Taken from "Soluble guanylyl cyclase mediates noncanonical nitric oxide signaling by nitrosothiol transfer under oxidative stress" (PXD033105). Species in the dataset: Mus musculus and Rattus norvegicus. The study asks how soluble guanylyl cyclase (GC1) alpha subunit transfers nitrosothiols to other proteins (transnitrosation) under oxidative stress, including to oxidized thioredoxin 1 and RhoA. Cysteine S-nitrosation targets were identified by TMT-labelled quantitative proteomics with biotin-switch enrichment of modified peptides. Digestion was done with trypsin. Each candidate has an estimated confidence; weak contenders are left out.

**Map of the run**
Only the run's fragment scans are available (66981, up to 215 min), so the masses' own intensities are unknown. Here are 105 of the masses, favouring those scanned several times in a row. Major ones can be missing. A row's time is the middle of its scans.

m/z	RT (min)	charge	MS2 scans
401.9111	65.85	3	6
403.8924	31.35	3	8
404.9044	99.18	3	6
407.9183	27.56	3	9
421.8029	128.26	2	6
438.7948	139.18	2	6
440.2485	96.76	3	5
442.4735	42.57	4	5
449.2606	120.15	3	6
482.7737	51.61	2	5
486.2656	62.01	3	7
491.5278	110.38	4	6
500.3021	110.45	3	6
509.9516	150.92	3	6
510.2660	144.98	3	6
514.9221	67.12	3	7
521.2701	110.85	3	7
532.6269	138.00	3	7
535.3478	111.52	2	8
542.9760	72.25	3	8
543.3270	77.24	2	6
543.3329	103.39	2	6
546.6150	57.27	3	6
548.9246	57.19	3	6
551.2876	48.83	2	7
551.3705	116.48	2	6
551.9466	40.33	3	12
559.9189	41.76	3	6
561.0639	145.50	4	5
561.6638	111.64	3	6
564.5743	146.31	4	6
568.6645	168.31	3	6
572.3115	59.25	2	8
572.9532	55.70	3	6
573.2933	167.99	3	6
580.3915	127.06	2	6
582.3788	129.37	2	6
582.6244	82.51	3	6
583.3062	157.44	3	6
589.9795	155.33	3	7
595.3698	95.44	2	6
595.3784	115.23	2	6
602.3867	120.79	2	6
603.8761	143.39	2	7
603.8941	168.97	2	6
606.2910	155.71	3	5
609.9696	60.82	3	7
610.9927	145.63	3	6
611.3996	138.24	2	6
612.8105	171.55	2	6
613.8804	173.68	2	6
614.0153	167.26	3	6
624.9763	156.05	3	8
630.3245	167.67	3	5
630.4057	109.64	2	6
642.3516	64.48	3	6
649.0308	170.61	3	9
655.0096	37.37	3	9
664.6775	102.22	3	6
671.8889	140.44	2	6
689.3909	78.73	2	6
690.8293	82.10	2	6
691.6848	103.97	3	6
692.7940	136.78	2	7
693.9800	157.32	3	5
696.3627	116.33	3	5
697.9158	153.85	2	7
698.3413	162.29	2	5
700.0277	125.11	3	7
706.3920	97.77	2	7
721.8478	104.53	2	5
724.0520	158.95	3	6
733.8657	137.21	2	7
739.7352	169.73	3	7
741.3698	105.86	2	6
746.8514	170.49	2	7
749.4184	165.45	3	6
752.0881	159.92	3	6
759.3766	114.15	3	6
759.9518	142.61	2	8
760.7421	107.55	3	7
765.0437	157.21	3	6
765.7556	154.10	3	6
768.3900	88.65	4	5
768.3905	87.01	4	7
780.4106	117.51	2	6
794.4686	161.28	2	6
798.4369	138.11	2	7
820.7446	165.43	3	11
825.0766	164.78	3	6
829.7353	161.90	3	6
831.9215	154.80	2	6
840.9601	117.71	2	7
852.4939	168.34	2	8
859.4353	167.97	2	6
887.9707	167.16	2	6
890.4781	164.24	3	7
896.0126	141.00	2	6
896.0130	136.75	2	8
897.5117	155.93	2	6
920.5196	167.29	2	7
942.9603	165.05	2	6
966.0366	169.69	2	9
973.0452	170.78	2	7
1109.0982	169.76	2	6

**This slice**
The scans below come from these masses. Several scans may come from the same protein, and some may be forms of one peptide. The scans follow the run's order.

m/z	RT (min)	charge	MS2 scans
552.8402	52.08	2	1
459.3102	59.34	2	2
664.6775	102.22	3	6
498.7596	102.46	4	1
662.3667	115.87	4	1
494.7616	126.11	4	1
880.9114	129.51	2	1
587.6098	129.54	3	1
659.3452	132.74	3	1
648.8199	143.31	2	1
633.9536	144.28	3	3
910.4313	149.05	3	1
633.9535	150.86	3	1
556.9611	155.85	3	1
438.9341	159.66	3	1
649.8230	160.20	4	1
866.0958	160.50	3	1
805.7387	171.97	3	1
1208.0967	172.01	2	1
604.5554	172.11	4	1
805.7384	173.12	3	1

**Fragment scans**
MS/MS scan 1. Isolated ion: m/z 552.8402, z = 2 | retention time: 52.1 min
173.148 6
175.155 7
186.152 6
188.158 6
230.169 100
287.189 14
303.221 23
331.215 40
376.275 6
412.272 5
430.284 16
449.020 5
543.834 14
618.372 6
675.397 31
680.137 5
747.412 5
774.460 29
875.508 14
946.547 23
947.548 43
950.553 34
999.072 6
What it could be: no confident match

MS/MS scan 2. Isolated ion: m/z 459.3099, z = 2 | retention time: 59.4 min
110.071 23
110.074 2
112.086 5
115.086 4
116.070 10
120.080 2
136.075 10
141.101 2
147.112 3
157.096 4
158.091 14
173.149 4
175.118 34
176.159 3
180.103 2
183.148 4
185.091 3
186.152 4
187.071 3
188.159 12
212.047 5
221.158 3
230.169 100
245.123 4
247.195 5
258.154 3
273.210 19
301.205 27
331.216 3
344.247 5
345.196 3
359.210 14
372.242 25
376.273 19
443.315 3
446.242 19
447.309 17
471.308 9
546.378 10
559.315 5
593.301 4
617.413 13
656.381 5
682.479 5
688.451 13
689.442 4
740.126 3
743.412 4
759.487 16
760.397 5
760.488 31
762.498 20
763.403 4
What it could be: no reliable match

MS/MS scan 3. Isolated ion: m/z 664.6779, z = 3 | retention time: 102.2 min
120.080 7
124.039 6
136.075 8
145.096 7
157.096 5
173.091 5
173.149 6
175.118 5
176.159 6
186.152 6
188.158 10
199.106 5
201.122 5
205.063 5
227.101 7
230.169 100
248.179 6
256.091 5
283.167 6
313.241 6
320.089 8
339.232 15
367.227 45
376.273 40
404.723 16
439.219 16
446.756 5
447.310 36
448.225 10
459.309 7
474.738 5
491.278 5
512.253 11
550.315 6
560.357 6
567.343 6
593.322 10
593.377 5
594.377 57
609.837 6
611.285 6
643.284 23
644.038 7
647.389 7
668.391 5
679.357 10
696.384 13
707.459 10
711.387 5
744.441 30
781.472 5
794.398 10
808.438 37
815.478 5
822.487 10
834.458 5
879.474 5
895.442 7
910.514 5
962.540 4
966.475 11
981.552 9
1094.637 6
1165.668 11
What it could be:
  [TMT6plex]-HPESNTAGM[Oxidation]DIFAK[TMT6plex]	very strong
Source protein: Chloride intracellular channel protein 4 (Clic4, Q9Z0W7, Rattus norvegicus)
Interpreted peaks: {"y1": 376.273, "y2": 447.310, "y3": 594.377, "y4": 707.459, "y5": 822.487, "b1": 367.227, "b3": 593.322, "b5": 794.398, "b6": 895.442, "b6^2": 448.225, "b7": 966.475, "b8^2": 512.253, "b10^2": 643.284, "y7-64": 962.540, "b6-18^2": 439.219, "b7-18^2": 474.738, "a1": 339.232, "TA-28 internal": 145.096, "TA internal": 173.091, "PE-28 internal": 199.106, "GM[Oxidation] internal": 205.063, "PE internal": 227.101, "GM[Oxidation]D internal": 320.089, "immonium F": 120.080, "cleaved tag": 230.169}

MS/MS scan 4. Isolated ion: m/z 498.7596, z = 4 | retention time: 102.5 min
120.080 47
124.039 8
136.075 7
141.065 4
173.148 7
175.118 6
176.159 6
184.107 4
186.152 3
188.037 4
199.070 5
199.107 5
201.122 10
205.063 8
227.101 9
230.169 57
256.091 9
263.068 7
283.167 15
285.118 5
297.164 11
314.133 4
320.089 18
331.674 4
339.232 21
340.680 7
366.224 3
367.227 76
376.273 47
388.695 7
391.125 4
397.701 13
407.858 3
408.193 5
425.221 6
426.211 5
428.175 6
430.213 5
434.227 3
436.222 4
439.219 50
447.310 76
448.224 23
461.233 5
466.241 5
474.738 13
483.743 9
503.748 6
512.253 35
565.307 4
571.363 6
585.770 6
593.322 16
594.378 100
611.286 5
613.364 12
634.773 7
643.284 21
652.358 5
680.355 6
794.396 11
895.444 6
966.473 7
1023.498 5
The same neutral mass as scan 3, at another charge and at about the same time. The peaks in common include scan 3's b6, b6^2, b7, b8^2, b10^2, y1, y2 and y3.
What it could be:
  [TMT6plex]-HPESNTAGM[Oxidation]DIFAK[TMT6plex]	very strong
Source protein: Chloride intracellular channel protein 4 (Clic4, Q9Z0W7, Rattus norvegicus)
Interpreted peaks: {"y1": 376.273, "y2": 447.310, "y3": 594.378, "b1": 367.227, "b3": 593.322, "b3^2": 297.164, "b4": 680.355, "b4^2": 340.680, "b5": 794.396, "b5^2": 397.701, "b6": 895.444, "b6^2": 448.224, "b7": 966.473, "b7^2": 483.743, "b8": 1023.498, "b8^2": 512.253, "b9^2": 585.770, "b10^2": 643.284, "b4-18^2": 331.674, "b5-18^2": 388.695, "b6-18^2": 439.219, "b7-18^2": 474.738, "b10-17^2": 634.773, "a1": 339.232, "a4": 652.358, "PE-28 internal": 199.107, "GM[Oxidation] internal": 205.063, "PE internal": 227.101, "M[Oxidation]D internal": 263.068, "PES internal": 314.133, "GM[Oxidation]D internal": 320.089, "AGM[Oxidation]D internal": 391.125, "PESN internal": 428.175, "immonium F": 120.080, "cleaved tag": 230.169}

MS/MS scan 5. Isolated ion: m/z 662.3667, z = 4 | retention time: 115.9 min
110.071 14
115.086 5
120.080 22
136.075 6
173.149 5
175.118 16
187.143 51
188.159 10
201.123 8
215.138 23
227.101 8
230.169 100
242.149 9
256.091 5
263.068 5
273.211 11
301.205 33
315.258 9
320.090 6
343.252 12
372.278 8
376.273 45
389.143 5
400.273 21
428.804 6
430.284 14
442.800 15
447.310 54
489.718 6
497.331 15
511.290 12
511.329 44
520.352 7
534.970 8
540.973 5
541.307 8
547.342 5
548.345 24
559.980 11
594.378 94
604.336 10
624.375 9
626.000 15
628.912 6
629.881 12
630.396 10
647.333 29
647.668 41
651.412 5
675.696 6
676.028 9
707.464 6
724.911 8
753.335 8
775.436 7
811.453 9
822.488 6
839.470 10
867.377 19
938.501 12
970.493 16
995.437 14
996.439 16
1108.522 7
Compared with scan 3, this peptide measures about 654.43 Da heavier. The peaks in common include that scan's y1, y2, y3, y4 and y5. Moved by the same mass, divided by the ion's charge: scan 3's b6^2 to 775.436 (b10^2 here), b8^2 to 839.470 (b12^2 here), b10^2 to 970.493 (b14^2 here).
What it could be:
  [TMT6plex]-LSPK[TMT6plex]HPESNTAGM[Oxidation]DIFAK[TMT6plex]	very strong
Source protein: Chloride intracellular channel protein 4 (Clic4, Q9Z0W7, Rattus norvegicus)
Interpreted peaks: {"y1": 376.273, "y2": 447.310, "y3": 594.378, "y4": 707.464, "y5": 822.488, "b1": 343.252, "b2": 430.284, "b4^2": 442.800, "b5^2": 511.329, "b7^2": 624.375, "b9^2": 724.911, "b10^2": 775.436, "b11^3": 540.973, "b12^2": 839.470, "b12^3": 559.980, "b14^2": 970.493, "b14^3": 647.333, "a1": 315.258, "PE internal": 227.101, "M[Oxidation]D internal": 263.068, "GM[Oxidation]D internal": 320.090, "immonium H": 110.071, "immonium F": 120.080, "cleaved tag": 230.169, "b11^3+i": 541.307, "b14^3+i": 647.668}

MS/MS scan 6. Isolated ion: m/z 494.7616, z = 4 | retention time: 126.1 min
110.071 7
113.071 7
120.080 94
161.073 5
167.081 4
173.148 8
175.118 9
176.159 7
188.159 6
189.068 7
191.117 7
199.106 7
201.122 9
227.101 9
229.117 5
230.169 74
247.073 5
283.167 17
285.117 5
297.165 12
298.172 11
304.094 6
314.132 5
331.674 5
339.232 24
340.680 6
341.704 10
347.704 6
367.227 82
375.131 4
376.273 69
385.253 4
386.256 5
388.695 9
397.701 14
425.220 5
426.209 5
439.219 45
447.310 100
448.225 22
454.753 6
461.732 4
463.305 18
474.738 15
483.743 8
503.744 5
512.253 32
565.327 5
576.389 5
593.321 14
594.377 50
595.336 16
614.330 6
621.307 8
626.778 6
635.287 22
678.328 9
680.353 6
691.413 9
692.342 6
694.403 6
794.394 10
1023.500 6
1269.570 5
Against scan 4, this peptide measures about 15.99 Da lighter. Recurring here: that scan's b5^2, b6^2, b7^2, b8, b8^2, y1, y2 and y3. Shifted by that mass, divided by the ion's charge: that scan's b10^2 to 635.287.
What it could be:
  [TMT6plex]-HPESNTAGMDIFAK[TMT6plex]	very strong
Source protein: Chloride intracellular channel protein 4 (Clic4, Q9Z0W7, Rattus norvegicus)
Interpreted peaks: {"y1": 376.273, "y2": 447.310, "y3": 594.377, "b1": 367.227, "b3": 593.321, "b3^2": 297.165, "b4": 680.353, "b4^2": 340.680, "b5": 794.394, "b5^2": 397.701, "b6^2": 448.225, "b7^2": 483.743, "b8": 1023.500, "b8^2": 512.253, "b10": 1269.570, "b10^2": 635.287, "b4-18^2": 331.674, "b5-18^2": 388.695, "b6-18^2": 439.219, "b7-18^2": 474.738, "b8-17^2": 503.744, "b10-17^2": 626.778, "a1": 339.232, "a3": 565.327, "GM-28 internal": 161.073, "GM internal": 189.068, "PE-28 internal": 199.106, "DI-28 internal": 201.122, "PE internal": 227.101, "DI internal": 229.117, "MD internal": 247.073, "GMD internal": 304.094, "PES internal": 314.132, "AGMD internal": 375.131, "immonium H": 110.071, "immonium F": 120.080, "cleaved tag": 230.169}
Further peaks fit a co-eluting peptide: [TMT6plex]-HLDVVDLSK[TMT6plex], charge 3, m/z 495.30; its peaks: y2 463.305, y3 576.389, b3 595.336, y4 691.413, b4 694.403

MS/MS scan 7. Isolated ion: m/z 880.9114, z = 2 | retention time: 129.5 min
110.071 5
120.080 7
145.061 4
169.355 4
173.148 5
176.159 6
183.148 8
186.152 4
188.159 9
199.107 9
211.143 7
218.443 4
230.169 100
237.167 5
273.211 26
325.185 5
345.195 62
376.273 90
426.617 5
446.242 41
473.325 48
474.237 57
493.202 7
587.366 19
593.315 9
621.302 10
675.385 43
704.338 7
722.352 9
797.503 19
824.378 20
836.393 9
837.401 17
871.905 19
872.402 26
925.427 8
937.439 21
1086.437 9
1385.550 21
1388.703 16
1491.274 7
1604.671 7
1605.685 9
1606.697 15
What it could be:
  [TMT6plex]-DEFTNTC[Methylthio]PSDK[TMT6plex]	very strong
Source protein: Chloride intracellular channel protein 4 (Clic4, Q9Z0W7, Rattus norvegicus)
Interpreted peaks: {"y1": 376.273, "y4": 675.385, "y5": 824.378, "y6": 925.427, "b1": 345.195, "b2": 474.237, "b3": 621.302, "b4": 722.352, "b5": 836.393, "b6": 937.439, "b7": 1086.437, "b10": 1385.550, "b4-18": 704.338, "a2": 446.242, "a3": 593.315, "precursor-18^2": 871.905, "precursor-17^2": 872.402, "immonium F": 120.080, "cleaved tag": 230.169}

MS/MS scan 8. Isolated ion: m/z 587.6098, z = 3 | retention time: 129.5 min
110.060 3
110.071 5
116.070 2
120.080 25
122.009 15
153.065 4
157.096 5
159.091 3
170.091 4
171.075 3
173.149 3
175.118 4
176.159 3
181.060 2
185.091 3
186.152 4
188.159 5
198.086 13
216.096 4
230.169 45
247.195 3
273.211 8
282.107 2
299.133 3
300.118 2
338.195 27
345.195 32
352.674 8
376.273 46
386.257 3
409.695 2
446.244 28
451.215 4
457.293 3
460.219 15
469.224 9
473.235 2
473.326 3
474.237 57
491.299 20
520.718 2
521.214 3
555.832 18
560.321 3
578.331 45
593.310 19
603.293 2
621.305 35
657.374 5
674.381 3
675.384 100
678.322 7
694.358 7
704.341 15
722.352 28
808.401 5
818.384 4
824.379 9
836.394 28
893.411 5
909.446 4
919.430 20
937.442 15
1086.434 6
The same neutral mass as scan 7, at another charge and at about the same time. Shared peaks include scan 7's b3, b4, b5, b6, b7, y1, y4 and y5.
What it could be:
  [TMT6plex]-DEFTNTC[Methylthio]PSDK[TMT6plex]	very strong
Source protein: Chloride intracellular channel protein 4 (Clic4, Q9Z0W7, Rattus norvegicus)
Interpreted peaks: {"y1": 376.273, "y2": 491.299, "y3": 578.331, "y4": 675.384, "y4^2": 338.195, "y5": 824.379, "b1": 345.195, "b2": 474.237, "b3": 621.305, "b4": 722.352, "b5": 836.394, "b6": 937.442, "b7": 1086.434, "y3-18": 560.321, "y4-18": 657.374, "b3-18": 603.293, "b4-18": 704.341, "b5-18": 818.384, "b6-18": 919.430, "a2": 446.244, "a3": 593.310, "a4": 694.358, "a5": 808.401, "a6": 909.446, "PS-28 internal": 157.096, "PS internal": 185.091, "TN-18 internal": 198.086, "TN internal": 216.096, "PSD-18 internal": 282.107, "PSD internal": 300.118, "immonium F": 120.080, "cleaved tag": 230.169}

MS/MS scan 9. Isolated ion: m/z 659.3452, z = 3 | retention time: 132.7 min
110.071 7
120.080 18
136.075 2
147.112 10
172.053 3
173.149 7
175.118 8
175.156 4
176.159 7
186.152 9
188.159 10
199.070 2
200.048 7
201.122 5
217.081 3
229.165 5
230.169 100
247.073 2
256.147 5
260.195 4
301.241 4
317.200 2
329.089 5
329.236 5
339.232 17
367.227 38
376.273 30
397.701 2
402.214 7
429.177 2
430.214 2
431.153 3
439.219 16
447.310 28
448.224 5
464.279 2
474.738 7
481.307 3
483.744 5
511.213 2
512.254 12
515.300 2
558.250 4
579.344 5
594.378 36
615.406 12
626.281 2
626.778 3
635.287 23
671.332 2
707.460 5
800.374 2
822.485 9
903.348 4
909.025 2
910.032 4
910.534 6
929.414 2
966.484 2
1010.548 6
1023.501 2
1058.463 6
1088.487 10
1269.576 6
Same neutral mass as scan 6, at another charge, but 7 min later. Recurring here: scan 6's b7^2, b8, b8^2, b10, b10^2, y1, y2 and y3.
What it could be:
  [TMT6plex]-HPESNTAGMDIFAK[TMT6plex]	very strong
Source protein: Chloride intracellular channel protein 4 (Clic4, Q9Z0W7, Rattus norvegicus)
Interpreted peaks: {"y1": 376.273, "y2": 447.310, "y3": 594.378, "y4": 707.460, "y5": 822.485, "y7": 1010.548, "b1": 367.227, "b2": 464.279, "b5^2": 397.701, "b6^2": 448.224, "b7": 966.484, "b7^2": 483.744, "b8": 1023.501, "b8^2": 512.254, "b10": 1269.576, "b10^2": 635.287, "b6-18^2": 439.219, "b7-18^2": 474.738, "b10-18^2": 626.281, "b10-17^2": 626.778, "a1": 339.232, "ES-18 internal": 199.070, "ES internal": 217.081, "MD internal": 247.073, "immonium H": 110.071, "immonium F": 120.080, "cleaved tag": 230.169}

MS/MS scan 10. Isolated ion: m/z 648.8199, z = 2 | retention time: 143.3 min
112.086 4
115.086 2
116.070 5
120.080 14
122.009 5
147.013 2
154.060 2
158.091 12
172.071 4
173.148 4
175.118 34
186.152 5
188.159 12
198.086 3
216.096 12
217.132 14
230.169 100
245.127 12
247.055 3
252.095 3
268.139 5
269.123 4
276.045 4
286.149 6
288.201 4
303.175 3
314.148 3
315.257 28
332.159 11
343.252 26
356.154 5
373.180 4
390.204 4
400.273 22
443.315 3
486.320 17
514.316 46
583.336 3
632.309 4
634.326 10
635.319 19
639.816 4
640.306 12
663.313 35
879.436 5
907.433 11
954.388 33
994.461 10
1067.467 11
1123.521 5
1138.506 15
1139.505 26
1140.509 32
What it could be:
  [TMT6plex]-IGNC[Methylthio]PFSQR	very strong
Source protein: Chloride intracellular channel protein 4 (Clic4, Q9Z0W7, Rattus norvegicus) (or a close relative)
Interpreted peaks: {"y1": 175.118, "y2": 303.175, "y3": 390.204, "y5": 634.326, "y8": 954.388, "b1": 343.252, "b2": 400.273, "b3": 514.316, "b4": 663.313, "b6": 907.433, "b7": 994.461, "y1-17": 158.091, "y2-17": 286.149, "y3-17": 373.180, "a1": 315.257, "a3": 486.320, "a4": 635.319, "a6": 879.436, "precursor-18^2": 639.816, "precursor-17^2": 640.306, "GN internal": 172.071, "SQ-18 internal": 198.086, "SQ internal": 216.096, "PF-28 internal": 217.132, "PF internal": 245.127, "C[Methylthio]P internal": 247.055, "PFS-18 internal": 314.148, "PFS internal": 332.159, "immonium R-17": 112.086, "immonium F": 120.080, "cleaved tag": 230.169}

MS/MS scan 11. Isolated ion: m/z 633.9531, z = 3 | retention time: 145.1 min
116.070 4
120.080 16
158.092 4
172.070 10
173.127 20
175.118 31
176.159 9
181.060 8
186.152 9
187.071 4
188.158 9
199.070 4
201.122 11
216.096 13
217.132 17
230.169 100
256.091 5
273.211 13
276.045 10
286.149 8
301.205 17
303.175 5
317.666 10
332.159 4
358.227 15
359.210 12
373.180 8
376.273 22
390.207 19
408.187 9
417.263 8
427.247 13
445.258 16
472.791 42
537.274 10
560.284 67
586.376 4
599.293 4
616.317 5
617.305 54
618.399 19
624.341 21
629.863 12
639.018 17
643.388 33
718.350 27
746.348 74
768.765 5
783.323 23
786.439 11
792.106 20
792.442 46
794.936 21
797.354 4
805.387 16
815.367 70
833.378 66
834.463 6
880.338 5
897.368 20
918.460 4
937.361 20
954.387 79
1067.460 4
Compared with scan 10, the neutral mass is about 603.21 Da heavier. Recurring here: that scan's y1, y2, y3 and y8.
What it could be:
  [TMT6plex]-AGSDGESIGNC[Methylthio]PFSQR	very strong
Source protein: Chloride intracellular channel protein 4 (Clic4, Q9Z0W7, Rattus norvegicus) (or a close relative)
Interpreted peaks: {"y1": 175.118, "y2": 303.175, "y3": 390.207, "y4": 537.274, "y5^2": 317.666, "y6": 783.323, "y7": 897.368, "y8": 954.387, "y9": 1067.460, "b1": 301.205, "b2": 358.227, "b3": 445.258, "b4": 560.284, "b5": 617.305, "b6": 746.348, "b7": 833.378, "y1-17": 158.092, "y2-17": 286.149, "y3-17": 373.180, "y5-18": 616.317, "y7-17": 880.338, "y8-17": 937.361, "b3-18": 427.247, "b5-18": 599.293, "b7-18": 815.367, "a1": 273.211, "a3": 417.263, "a6": 718.350, "a7": 805.387, "GN internal": 172.070, "SI-28 internal": 173.127, "GE internal": 187.071, "SI internal": 201.122, "SQ internal": 216.096, "PFS internal": 332.159, "immonium F": 120.080, "cleaved tag": 230.169}

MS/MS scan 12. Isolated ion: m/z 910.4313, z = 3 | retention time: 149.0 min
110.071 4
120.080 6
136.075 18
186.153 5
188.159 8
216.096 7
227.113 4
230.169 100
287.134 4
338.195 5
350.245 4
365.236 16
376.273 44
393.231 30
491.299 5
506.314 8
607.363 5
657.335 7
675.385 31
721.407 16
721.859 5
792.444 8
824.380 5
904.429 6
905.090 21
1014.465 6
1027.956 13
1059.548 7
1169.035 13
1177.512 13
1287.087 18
Against scan 7, the neutral mass is about 968.46 Da heavier. Shared peaks include scan 7's y1, y4 and y5.
What it could be:
  [TMT6plex]-YLTNAYSRDEFTNTC[Methylthio]PSDK[TMT6plex]	very strong
Source protein: Chloride intracellular channel protein 4 (Clic4, Q9Z0W7, Rattus norvegicus)
Interpreted peaks: {"y1": 376.273, "y2": 491.299, "y4": 675.385, "y4^2": 338.195, "y5": 824.380, "y18^2": 1169.035, "b1": 393.231, "b2": 506.314, "b3": 607.363, "b4": 721.407, "b5": 792.444, "b9^2": 657.335, "b10^2": 721.859, "b15^2": 1027.956, "b18^2": 1177.512, "a1": 365.236, "precursor-18^3": 904.429, "TN internal": 216.096, "TNA internal": 287.134, "immonium F": 120.080, "immonium Y": 136.075, "cleaved tag": 230.169}

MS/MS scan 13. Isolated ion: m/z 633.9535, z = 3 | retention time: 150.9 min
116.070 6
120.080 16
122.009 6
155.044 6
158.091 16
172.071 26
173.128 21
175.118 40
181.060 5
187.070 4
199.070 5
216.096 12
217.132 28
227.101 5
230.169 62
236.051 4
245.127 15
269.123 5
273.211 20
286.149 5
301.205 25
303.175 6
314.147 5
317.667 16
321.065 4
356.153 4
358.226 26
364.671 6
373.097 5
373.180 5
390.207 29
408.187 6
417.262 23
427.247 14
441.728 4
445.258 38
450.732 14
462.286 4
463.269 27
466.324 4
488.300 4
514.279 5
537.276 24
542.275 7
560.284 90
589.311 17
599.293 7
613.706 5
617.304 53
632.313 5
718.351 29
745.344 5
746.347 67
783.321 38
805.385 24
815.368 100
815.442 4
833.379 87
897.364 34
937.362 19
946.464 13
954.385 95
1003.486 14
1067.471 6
Same precursor as scan 11, but 6 min later. Recurring here: scan 11's y2, y3, y4, y5^2, y6, y7, y8 and y9.
What it could be:
  [TMT6plex]-AGSDGESIGNC[Methylthio]PFSQR	very strong
Source protein: Chloride intracellular channel protein 4 (Clic4, Q9Z0W7, Rattus norvegicus) (or a close relative)
Interpreted peaks: {"y1": 175.118, "y2": 303.175, "y3": 390.207, "y4": 537.276, "y5^2": 317.667, "y6": 783.321, "y7": 897.364, "y8": 954.385, "y9": 1067.471, "b1": 301.205, "b2": 358.226, "b3": 445.258, "b4": 560.284, "b5": 617.304, "b6": 746.347, "b7": 833.379, "b8": 946.464, "b9": 1003.486, "y1-17": 158.091, "y2-17": 286.149, "y3-17": 373.180, "y8-17": 937.362, "b3-18": 427.247, "b4-18": 542.275, "b5-18": 599.293, "b7-18": 815.368, "a1": 273.211, "a3": 417.262, "a5": 589.311, "a6": 718.351, "a7": 805.385, "GN internal": 172.071, "GE internal": 187.070, "SQ internal": 216.096, "PF-28 internal": 217.132, "PF internal": 245.127, "GNC[Methylthio] internal": 321.065, "immonium F": 120.080, "cleaved tag": 230.169}

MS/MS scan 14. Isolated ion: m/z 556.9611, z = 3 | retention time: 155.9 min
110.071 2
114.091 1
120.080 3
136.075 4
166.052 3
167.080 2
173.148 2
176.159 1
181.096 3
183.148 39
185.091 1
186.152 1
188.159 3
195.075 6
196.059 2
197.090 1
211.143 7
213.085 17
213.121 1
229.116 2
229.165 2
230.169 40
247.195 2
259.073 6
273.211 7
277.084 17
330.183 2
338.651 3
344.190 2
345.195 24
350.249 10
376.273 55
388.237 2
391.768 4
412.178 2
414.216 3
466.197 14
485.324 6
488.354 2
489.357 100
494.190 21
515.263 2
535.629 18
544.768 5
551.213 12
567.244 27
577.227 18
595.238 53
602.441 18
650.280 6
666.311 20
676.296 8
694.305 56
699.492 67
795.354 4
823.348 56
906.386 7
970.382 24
What it could be:
  [TMT6plex]-DC[Methylthio]TVEM[Oxidation]PILK[TMT6plex]	very strong
Source protein: C-terminal-binding protein 1 (Ctbp1, Q9Z2F5, Rattus norvegicus) (or a close relative)
Interpreted peaks: {"y1": 376.273, "y2": 489.357, "y3": 602.441, "y4": 699.492, "y4^2": 350.249, "b1": 345.195, "b2": 494.190, "b3": 595.238, "b4": 694.305, "b5": 823.348, "b6": 970.382, "b3-18": 577.227, "b4-18": 676.296, "b6-64": 906.386, "a2": 466.197, "a3": 567.244, "a4": 666.311, "a5": 795.354, "precursor-64^3": 535.629, "PI-28 internal": 183.148, "PI internal": 211.143, "VE internal": 229.116, "EM[Oxidation]-18 internal": 259.073, "EM[Oxidation] internal": 277.084, "cleaved tag": 230.169}

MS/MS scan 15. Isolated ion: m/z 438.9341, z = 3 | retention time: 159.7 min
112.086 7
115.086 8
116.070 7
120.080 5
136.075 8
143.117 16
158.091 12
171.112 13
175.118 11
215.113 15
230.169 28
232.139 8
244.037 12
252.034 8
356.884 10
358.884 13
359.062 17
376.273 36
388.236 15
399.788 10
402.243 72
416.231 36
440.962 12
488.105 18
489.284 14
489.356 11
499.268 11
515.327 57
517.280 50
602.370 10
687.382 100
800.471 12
What it could be:
  [TMT6plex]-GETLGIIGLGR	very strong
Source protein: C-terminal-binding protein 1 (Ctbp1, Q9Z2F5, Rattus norvegicus)
Interpreted peaks: {"y1": 175.118, "y2": 232.139, "y4": 402.243, "y5": 515.327, "b2": 416.231, "b3": 517.280, "b5": 687.382, "b6": 800.471, "y1-17": 158.091, "y2-17": 215.113, "b3-18": 499.268, "a2": 388.236, "a3": 489.284, "LG-28 internal": 143.117, "LG internal": 171.112, "immonium R-17": 112.086, "cleaved tag": 230.169}

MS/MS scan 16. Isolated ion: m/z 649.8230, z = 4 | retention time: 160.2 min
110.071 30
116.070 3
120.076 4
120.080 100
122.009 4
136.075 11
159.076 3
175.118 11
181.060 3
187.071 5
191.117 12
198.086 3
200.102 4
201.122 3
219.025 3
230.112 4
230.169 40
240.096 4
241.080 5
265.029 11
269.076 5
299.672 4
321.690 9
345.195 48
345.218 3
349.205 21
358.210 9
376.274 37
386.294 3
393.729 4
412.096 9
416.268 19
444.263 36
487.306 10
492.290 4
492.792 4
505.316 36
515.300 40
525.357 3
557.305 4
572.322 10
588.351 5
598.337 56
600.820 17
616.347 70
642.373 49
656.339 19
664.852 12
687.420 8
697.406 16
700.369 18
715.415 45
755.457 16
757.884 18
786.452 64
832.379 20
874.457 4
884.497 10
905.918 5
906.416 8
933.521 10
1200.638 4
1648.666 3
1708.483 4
What it could be:
  [TMT6plex]-DVATVAFC[Methylthio]DAQSTQEIHEK[TMT6plex]	very strong
Source protein: C-terminal-binding protein 1 (Ctbp1, Q9Z2F5, Rattus norvegicus)
Interpreted peaks: {"y1": 376.274, "y2": 505.316, "y3": 642.373, "y3^2": 321.690, "y4": 755.457, "y5": 884.497, "y7^2": 557.305, "y8": 1200.638, "y8^2": 600.820, "y9^2": 664.852, "y10^2": 700.369, "y11^2": 757.884, "y12^2": 832.379, "y13^2": 905.918, "b1": 345.195, "b2": 444.263, "b3": 515.300, "b4": 616.347, "b5": 715.415, "b6": 786.452, "b7": 933.521, "y9-17^2": 656.339, "b4-18": 598.337, "b5-18": 697.406, "a2": 416.268, "a3": 487.306, "a4": 588.351, "a5": 687.420, "DA-28 internal": 159.076, "DA internal": 187.071, "AQ internal": 200.102, "TV internal": 201.122, "TQ internal": 230.112, "C[Methylthio]D internal": 265.029, "FC[Methylthio]D internal": 412.096, "immonium H": 110.071, "immonium F": 120.080, "cleaved tag": 230.169, "y13^2+i": 906.416}

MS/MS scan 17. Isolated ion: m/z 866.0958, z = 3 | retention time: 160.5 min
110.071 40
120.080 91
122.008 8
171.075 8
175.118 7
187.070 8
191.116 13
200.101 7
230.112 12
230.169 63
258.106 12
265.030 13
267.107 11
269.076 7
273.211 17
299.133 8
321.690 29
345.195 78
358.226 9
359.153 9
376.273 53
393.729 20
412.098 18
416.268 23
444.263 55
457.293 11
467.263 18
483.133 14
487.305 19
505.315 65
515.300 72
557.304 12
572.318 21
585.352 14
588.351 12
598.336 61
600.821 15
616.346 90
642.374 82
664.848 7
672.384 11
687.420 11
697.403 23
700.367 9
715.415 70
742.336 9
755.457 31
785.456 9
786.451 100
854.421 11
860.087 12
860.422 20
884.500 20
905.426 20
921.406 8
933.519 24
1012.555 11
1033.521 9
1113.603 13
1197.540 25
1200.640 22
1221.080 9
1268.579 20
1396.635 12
Same neutral mass as scan 16, in a different charge state and at about the same time. The peaks in common include scan 16's y3^2, y4, y5, y7^2, y8, y8^2, y9^2 and y10^2.
What it could be:
  [TMT6plex]-DVATVAFC[Methylthio]DAQSTQEIHEK[TMT6plex]	very strong
Source protein: C-terminal-binding protein 1 (Ctbp1, Q9Z2F5, Rattus norvegicus)
Interpreted peaks: {"y1": 376.273, "y2": 505.315, "y3": 642.374, "y3^2": 321.690, "y4": 755.457, "y5": 884.500, "y6": 1012.555, "y7": 1113.603, "y7^2": 557.304, "y8": 1200.640, "y8^2": 600.821, "y9^2": 664.848, "y10^2": 700.367, "b1": 345.195, "b2": 444.263, "b3": 515.300, "b4": 616.346, "b5": 715.415, "b6": 786.451, "b7": 933.519, "b9": 1197.540, "b10": 1268.579, "b11": 1396.635, "b4-18": 598.336, "b5-18": 697.403, "a2": 416.268, "a3": 487.305, "a4": 588.351, "a5": 687.420, "precursor-18^3": 860.087, "precursor-17^3": 860.422, "DA internal": 187.070, "AQ internal": 200.101, "TQ internal": 230.112, "QE internal": 258.106, "C[Methylthio]D internal": 265.030, "HE internal": 267.107, "TQE internal": 359.153, "FC[Methylthio]D internal": 412.098, "AFC[Methylthio]D internal": 483.133, "immonium H": 110.071, "immonium F": 120.080, "cleaved tag": 230.169}

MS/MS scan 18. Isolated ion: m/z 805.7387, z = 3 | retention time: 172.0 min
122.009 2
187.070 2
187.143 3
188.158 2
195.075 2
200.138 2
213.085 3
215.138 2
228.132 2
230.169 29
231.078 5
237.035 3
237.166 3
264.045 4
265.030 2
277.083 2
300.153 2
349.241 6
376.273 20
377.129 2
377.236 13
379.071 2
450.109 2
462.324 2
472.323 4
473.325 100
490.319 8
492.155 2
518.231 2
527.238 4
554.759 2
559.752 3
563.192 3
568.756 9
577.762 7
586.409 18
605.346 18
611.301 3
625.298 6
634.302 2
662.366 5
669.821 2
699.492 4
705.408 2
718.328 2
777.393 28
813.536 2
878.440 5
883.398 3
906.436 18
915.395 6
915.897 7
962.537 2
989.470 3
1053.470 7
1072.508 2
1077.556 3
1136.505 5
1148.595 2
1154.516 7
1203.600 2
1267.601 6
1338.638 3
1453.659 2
What it could be:
  [TMT6plex]-FLDGDEM[Oxidation]TLADC[Methylthio]NLLPK[TMT6plex]	very strong
Source protein: Chloride intracellular channel protein 4 (Clic4, Q9Z0W7, Rattus norvegicus)
Interpreted peaks: {"y1": 376.273, "y2": 473.325, "y2^2": 237.166, "y3": 586.409, "y4": 699.492, "y5": 813.536, "y6": 962.537, "y7": 1077.556, "y8": 1148.595, "b1": 377.236, "b2": 490.319, "b3": 605.346, "b4": 662.366, "b5": 777.393, "b6": 906.436, "b7": 1053.470, "b8": 1154.516, "b9": 1267.601, "b10": 1338.638, "b11": 1453.659, "b7-64": 989.470, "b8-18": 1136.505, "b9-64": 1203.600, "a1": 349.241, "a2": 462.324, "a6": 878.440, "AD internal": 187.070, "TL-28 internal": 187.143, "NL-28 internal": 200.138, "TL internal": 215.138, "NL internal": 228.132, "DC[Methylthio]-28 internal": 237.035, "C[Methylthio]N internal": 264.045, "DC[Methylthio] internal": 265.030, "EM[Oxidation] internal": 277.083, "LAD internal": 300.153, "C[Methylthio]NL internal": 377.129, "DC[Methylthio]N internal": 379.071, "ADC[Methylthio]N internal": 450.109, "DC[Methylthio]NL internal": 492.155, "cleaved tag": 230.169}

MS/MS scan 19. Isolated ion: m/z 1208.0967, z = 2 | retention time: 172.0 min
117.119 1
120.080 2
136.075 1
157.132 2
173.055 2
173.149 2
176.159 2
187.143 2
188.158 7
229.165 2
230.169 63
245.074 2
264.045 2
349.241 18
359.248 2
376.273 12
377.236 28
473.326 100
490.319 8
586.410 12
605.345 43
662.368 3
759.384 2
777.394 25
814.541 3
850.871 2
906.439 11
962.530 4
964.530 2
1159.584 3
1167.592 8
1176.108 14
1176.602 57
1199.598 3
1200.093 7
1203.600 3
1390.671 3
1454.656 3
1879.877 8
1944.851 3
The same neutral mass as scan 18, in a different charge state and at about the same time. Recurring here: scan 18's b3, b4, b5, b6, y1, y2, y3 and y6.
What it could be:
  [TMT6plex]-FLDGDEM[Oxidation]TLADC[Methylthio]NLLPK[TMT6plex]	very strong
Source protein: Chloride intracellular channel protein 4 (Clic4, Q9Z0W7, Rattus norvegicus)
Interpreted peaks: {"y1": 376.273, "y2": 473.326, "y3": 586.410, "y6": 962.530, "b1": 377.236, "b2": 490.319, "b3": 605.345, "b4": 662.368, "b5": 777.394, "b6": 906.439, "y1-17": 359.248, "b5-18": 759.384, "b9-64": 1203.600, "a1": 349.241, "DG internal": 173.055, "DE internal": 245.074, "C[Methylthio]N internal": 264.045, "immonium F": 120.080, "cleaved tag": 230.169}

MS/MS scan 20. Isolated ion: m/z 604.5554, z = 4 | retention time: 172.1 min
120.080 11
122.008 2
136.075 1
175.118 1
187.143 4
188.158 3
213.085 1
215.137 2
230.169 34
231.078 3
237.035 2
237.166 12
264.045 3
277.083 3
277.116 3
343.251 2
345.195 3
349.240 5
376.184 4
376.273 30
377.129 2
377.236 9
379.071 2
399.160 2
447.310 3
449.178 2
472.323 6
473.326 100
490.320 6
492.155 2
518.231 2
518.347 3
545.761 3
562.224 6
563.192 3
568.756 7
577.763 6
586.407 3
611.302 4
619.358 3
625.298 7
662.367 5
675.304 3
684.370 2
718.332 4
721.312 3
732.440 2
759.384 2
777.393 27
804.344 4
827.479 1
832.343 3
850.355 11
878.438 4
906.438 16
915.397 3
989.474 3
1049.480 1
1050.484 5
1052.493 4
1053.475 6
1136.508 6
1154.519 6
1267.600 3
The same neutral mass as scan 18, in a different charge state and at about the same time. The peaks in common include that scan's b6, b7, b8, b9, y1, y2, y2^2 and y3.
What it could be:
  [TMT6plex]-FLDGDEM[Oxidation]TLADC[Methylthio]NLLPK[TMT6plex]	very strong
Source protein: Chloride intracellular channel protein 4 (Clic4, Q9Z0W7, Rattus norvegicus)
Interpreted peaks: {"y1": 376.273, "y2": 473.326, "y2^2": 237.166, "y3": 586.407, "b1": 377.236, "b2": 490.320, "b4": 662.367, "b5": 777.393, "b6": 906.438, "b7": 1053.475, "b8": 1154.519, "b9": 1267.600, "b5-18": 759.384, "b7-64": 989.474, "b8-18": 1136.508, "a1": 349.240, "a6": 878.438, "TL-28 internal": 187.143, "TL internal": 215.137, "C[Methylthio]N internal": 264.045, "EM[Oxidation] internal": 277.083, "C[Methylthio]NL internal": 377.129, "DC[Methylthio]N internal": 379.071, "DC[Methylthio]NL internal": 492.155, "immonium F": 120.080, "cleaved tag": 230.169}

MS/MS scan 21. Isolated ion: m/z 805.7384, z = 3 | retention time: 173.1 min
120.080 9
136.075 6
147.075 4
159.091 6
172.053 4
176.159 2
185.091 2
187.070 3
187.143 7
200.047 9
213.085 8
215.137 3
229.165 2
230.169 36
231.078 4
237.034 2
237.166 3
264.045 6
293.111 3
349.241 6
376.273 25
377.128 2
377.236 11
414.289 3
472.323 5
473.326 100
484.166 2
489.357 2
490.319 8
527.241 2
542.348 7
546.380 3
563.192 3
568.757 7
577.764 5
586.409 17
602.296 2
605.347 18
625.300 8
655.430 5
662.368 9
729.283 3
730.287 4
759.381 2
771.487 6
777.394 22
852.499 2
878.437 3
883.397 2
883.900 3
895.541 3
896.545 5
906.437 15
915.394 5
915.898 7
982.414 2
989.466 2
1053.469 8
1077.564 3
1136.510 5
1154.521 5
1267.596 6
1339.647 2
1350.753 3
Same neutral mass as scan 20, in a different charge state. Recurring here: that scan's b6, b7, b8, b9, y1, y2, y2^2 and y3.
What it could be:
  [TMT6plex]-FLDGDEM[Oxidation]TLADC[Methylthio]NLLPK[TMT6plex]	very strong
Source protein: Chloride intracellular channel protein 4 (Clic4, Q9Z0W7, Rattus norvegicus)
Interpreted peaks: {"y1": 376.273, "y2": 473.326, "y2^2": 237.166, "y3": 586.409, "y7": 1077.564, "b1": 377.236, "b2": 490.319, "b3": 605.347, "b4": 662.368, "b5": 777.394, "b6": 906.437, "b7": 1053.469, "b8": 1154.521, "b9": 1267.596, "b5-18": 759.381, "b7-64": 989.466, "b8-18": 1136.510, "a1": 349.241, "a6": 878.437, "AD internal": 187.070, "TL-28 internal": 187.143, "TL internal": 215.137, "C[Methylthio]N internal": 264.045, "C[Methylthio]NL internal": 377.128, "immonium F": 120.080, "cleaved tag": 230.169}

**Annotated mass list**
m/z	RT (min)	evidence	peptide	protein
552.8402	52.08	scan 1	unlabelled	-
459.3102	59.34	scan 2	unlabelled	-
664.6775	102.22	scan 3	[TMT6plex]-HPESNTAGM[Oxidation]DIFAK[TMT6plex]	Clic4
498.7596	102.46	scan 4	[TMT6plex]-HPESNTAGM[Oxidation]DIFAK[TMT6plex]	Clic4
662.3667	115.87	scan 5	[TMT6plex]-LSPK[TMT6plex]HPESNTAGM[Oxidation]DIFAK[TMT6plex]	Clic4
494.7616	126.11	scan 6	[TMT6plex]-HPESNTAGMDIFAK[TMT6plex]	Clic4
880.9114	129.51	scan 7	[TMT6plex]-DEFTNTC[Methylthio]PSDK[TMT6plex]	Clic4
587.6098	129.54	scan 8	[TMT6plex]-DEFTNTC[Methylthio]PSDK[TMT6plex]	Clic4
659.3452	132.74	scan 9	[TMT6plex]-HPESNTAGMDIFAK[TMT6plex]	Clic4
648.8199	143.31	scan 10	[TMT6plex]-IGNC[Methylthio]PFSQR	Clic4 (or a close relative)
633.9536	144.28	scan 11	[TMT6plex]-AGSDGESIGNC[Methylthio]PFSQR	Clic4 (or a close relative)
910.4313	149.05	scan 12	[TMT6plex]-YLTNAYSRDEFTNTC[Methylthio]PSDK[TMT6plex]	Clic4
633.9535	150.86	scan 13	[TMT6plex]-AGSDGESIGNC[Methylthio]PFSQR	Clic4 (or a close relative)
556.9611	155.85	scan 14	[TMT6plex]-DC[Methylthio]TVEM[Oxidation]PILK[TMT6plex]	Ctbp1 (or a close relative)
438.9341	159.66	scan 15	[TMT6plex]-GETLGIIGLGR	Ctbp1
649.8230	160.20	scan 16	[TMT6plex]-DVATVAFC[Methylthio]DAQSTQEIHEK[TMT6plex]	Ctbp1
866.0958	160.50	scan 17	[TMT6plex]-DVATVAFC[Methylthio]DAQSTQEIHEK[TMT6plex]	Ctbp1
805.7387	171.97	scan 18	[TMT6plex]-FLDGDEM[Oxidation]TLADC[Methylthio]NLLPK[TMT6plex]	Clic4
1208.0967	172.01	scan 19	[TMT6plex]-FLDGDEM[Oxidation]TLADC[Methylthio]NLLPK[TMT6plex]	Clic4
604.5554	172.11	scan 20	[TMT6plex]-FLDGDEM[Oxidation]TLADC[Methylthio]NLLPK[TMT6plex]	Clic4
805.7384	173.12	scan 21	[TMT6plex]-FLDGDEM[Oxidation]TLADC[Methylthio]NLLPK[TMT6plex]	Clic4

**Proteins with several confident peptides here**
- Scans 3, 4, 5, 6, 7, 8, 9, 10, 11, 12, 13, 18, 19, 20 and 21: 7 peptides of Chloride intracellular channel protein 4 (Clic4, Q9Z0W7, Rattus norvegicus). These scans cover residues 25-40, 107-124, 178-194 and 220-238 of its 253 residues. 2 of the peptides could also come from a close relative.
- Scans 14, 15, 16 and 17: 3 peptides of C-terminal-binding protein 1 (Ctbp1, Q9Z2F5, Rattus norvegicus). These scans cover residues 26-54 and 163-173 of its 430 residues. 1 of the peptides could also come from a close relative.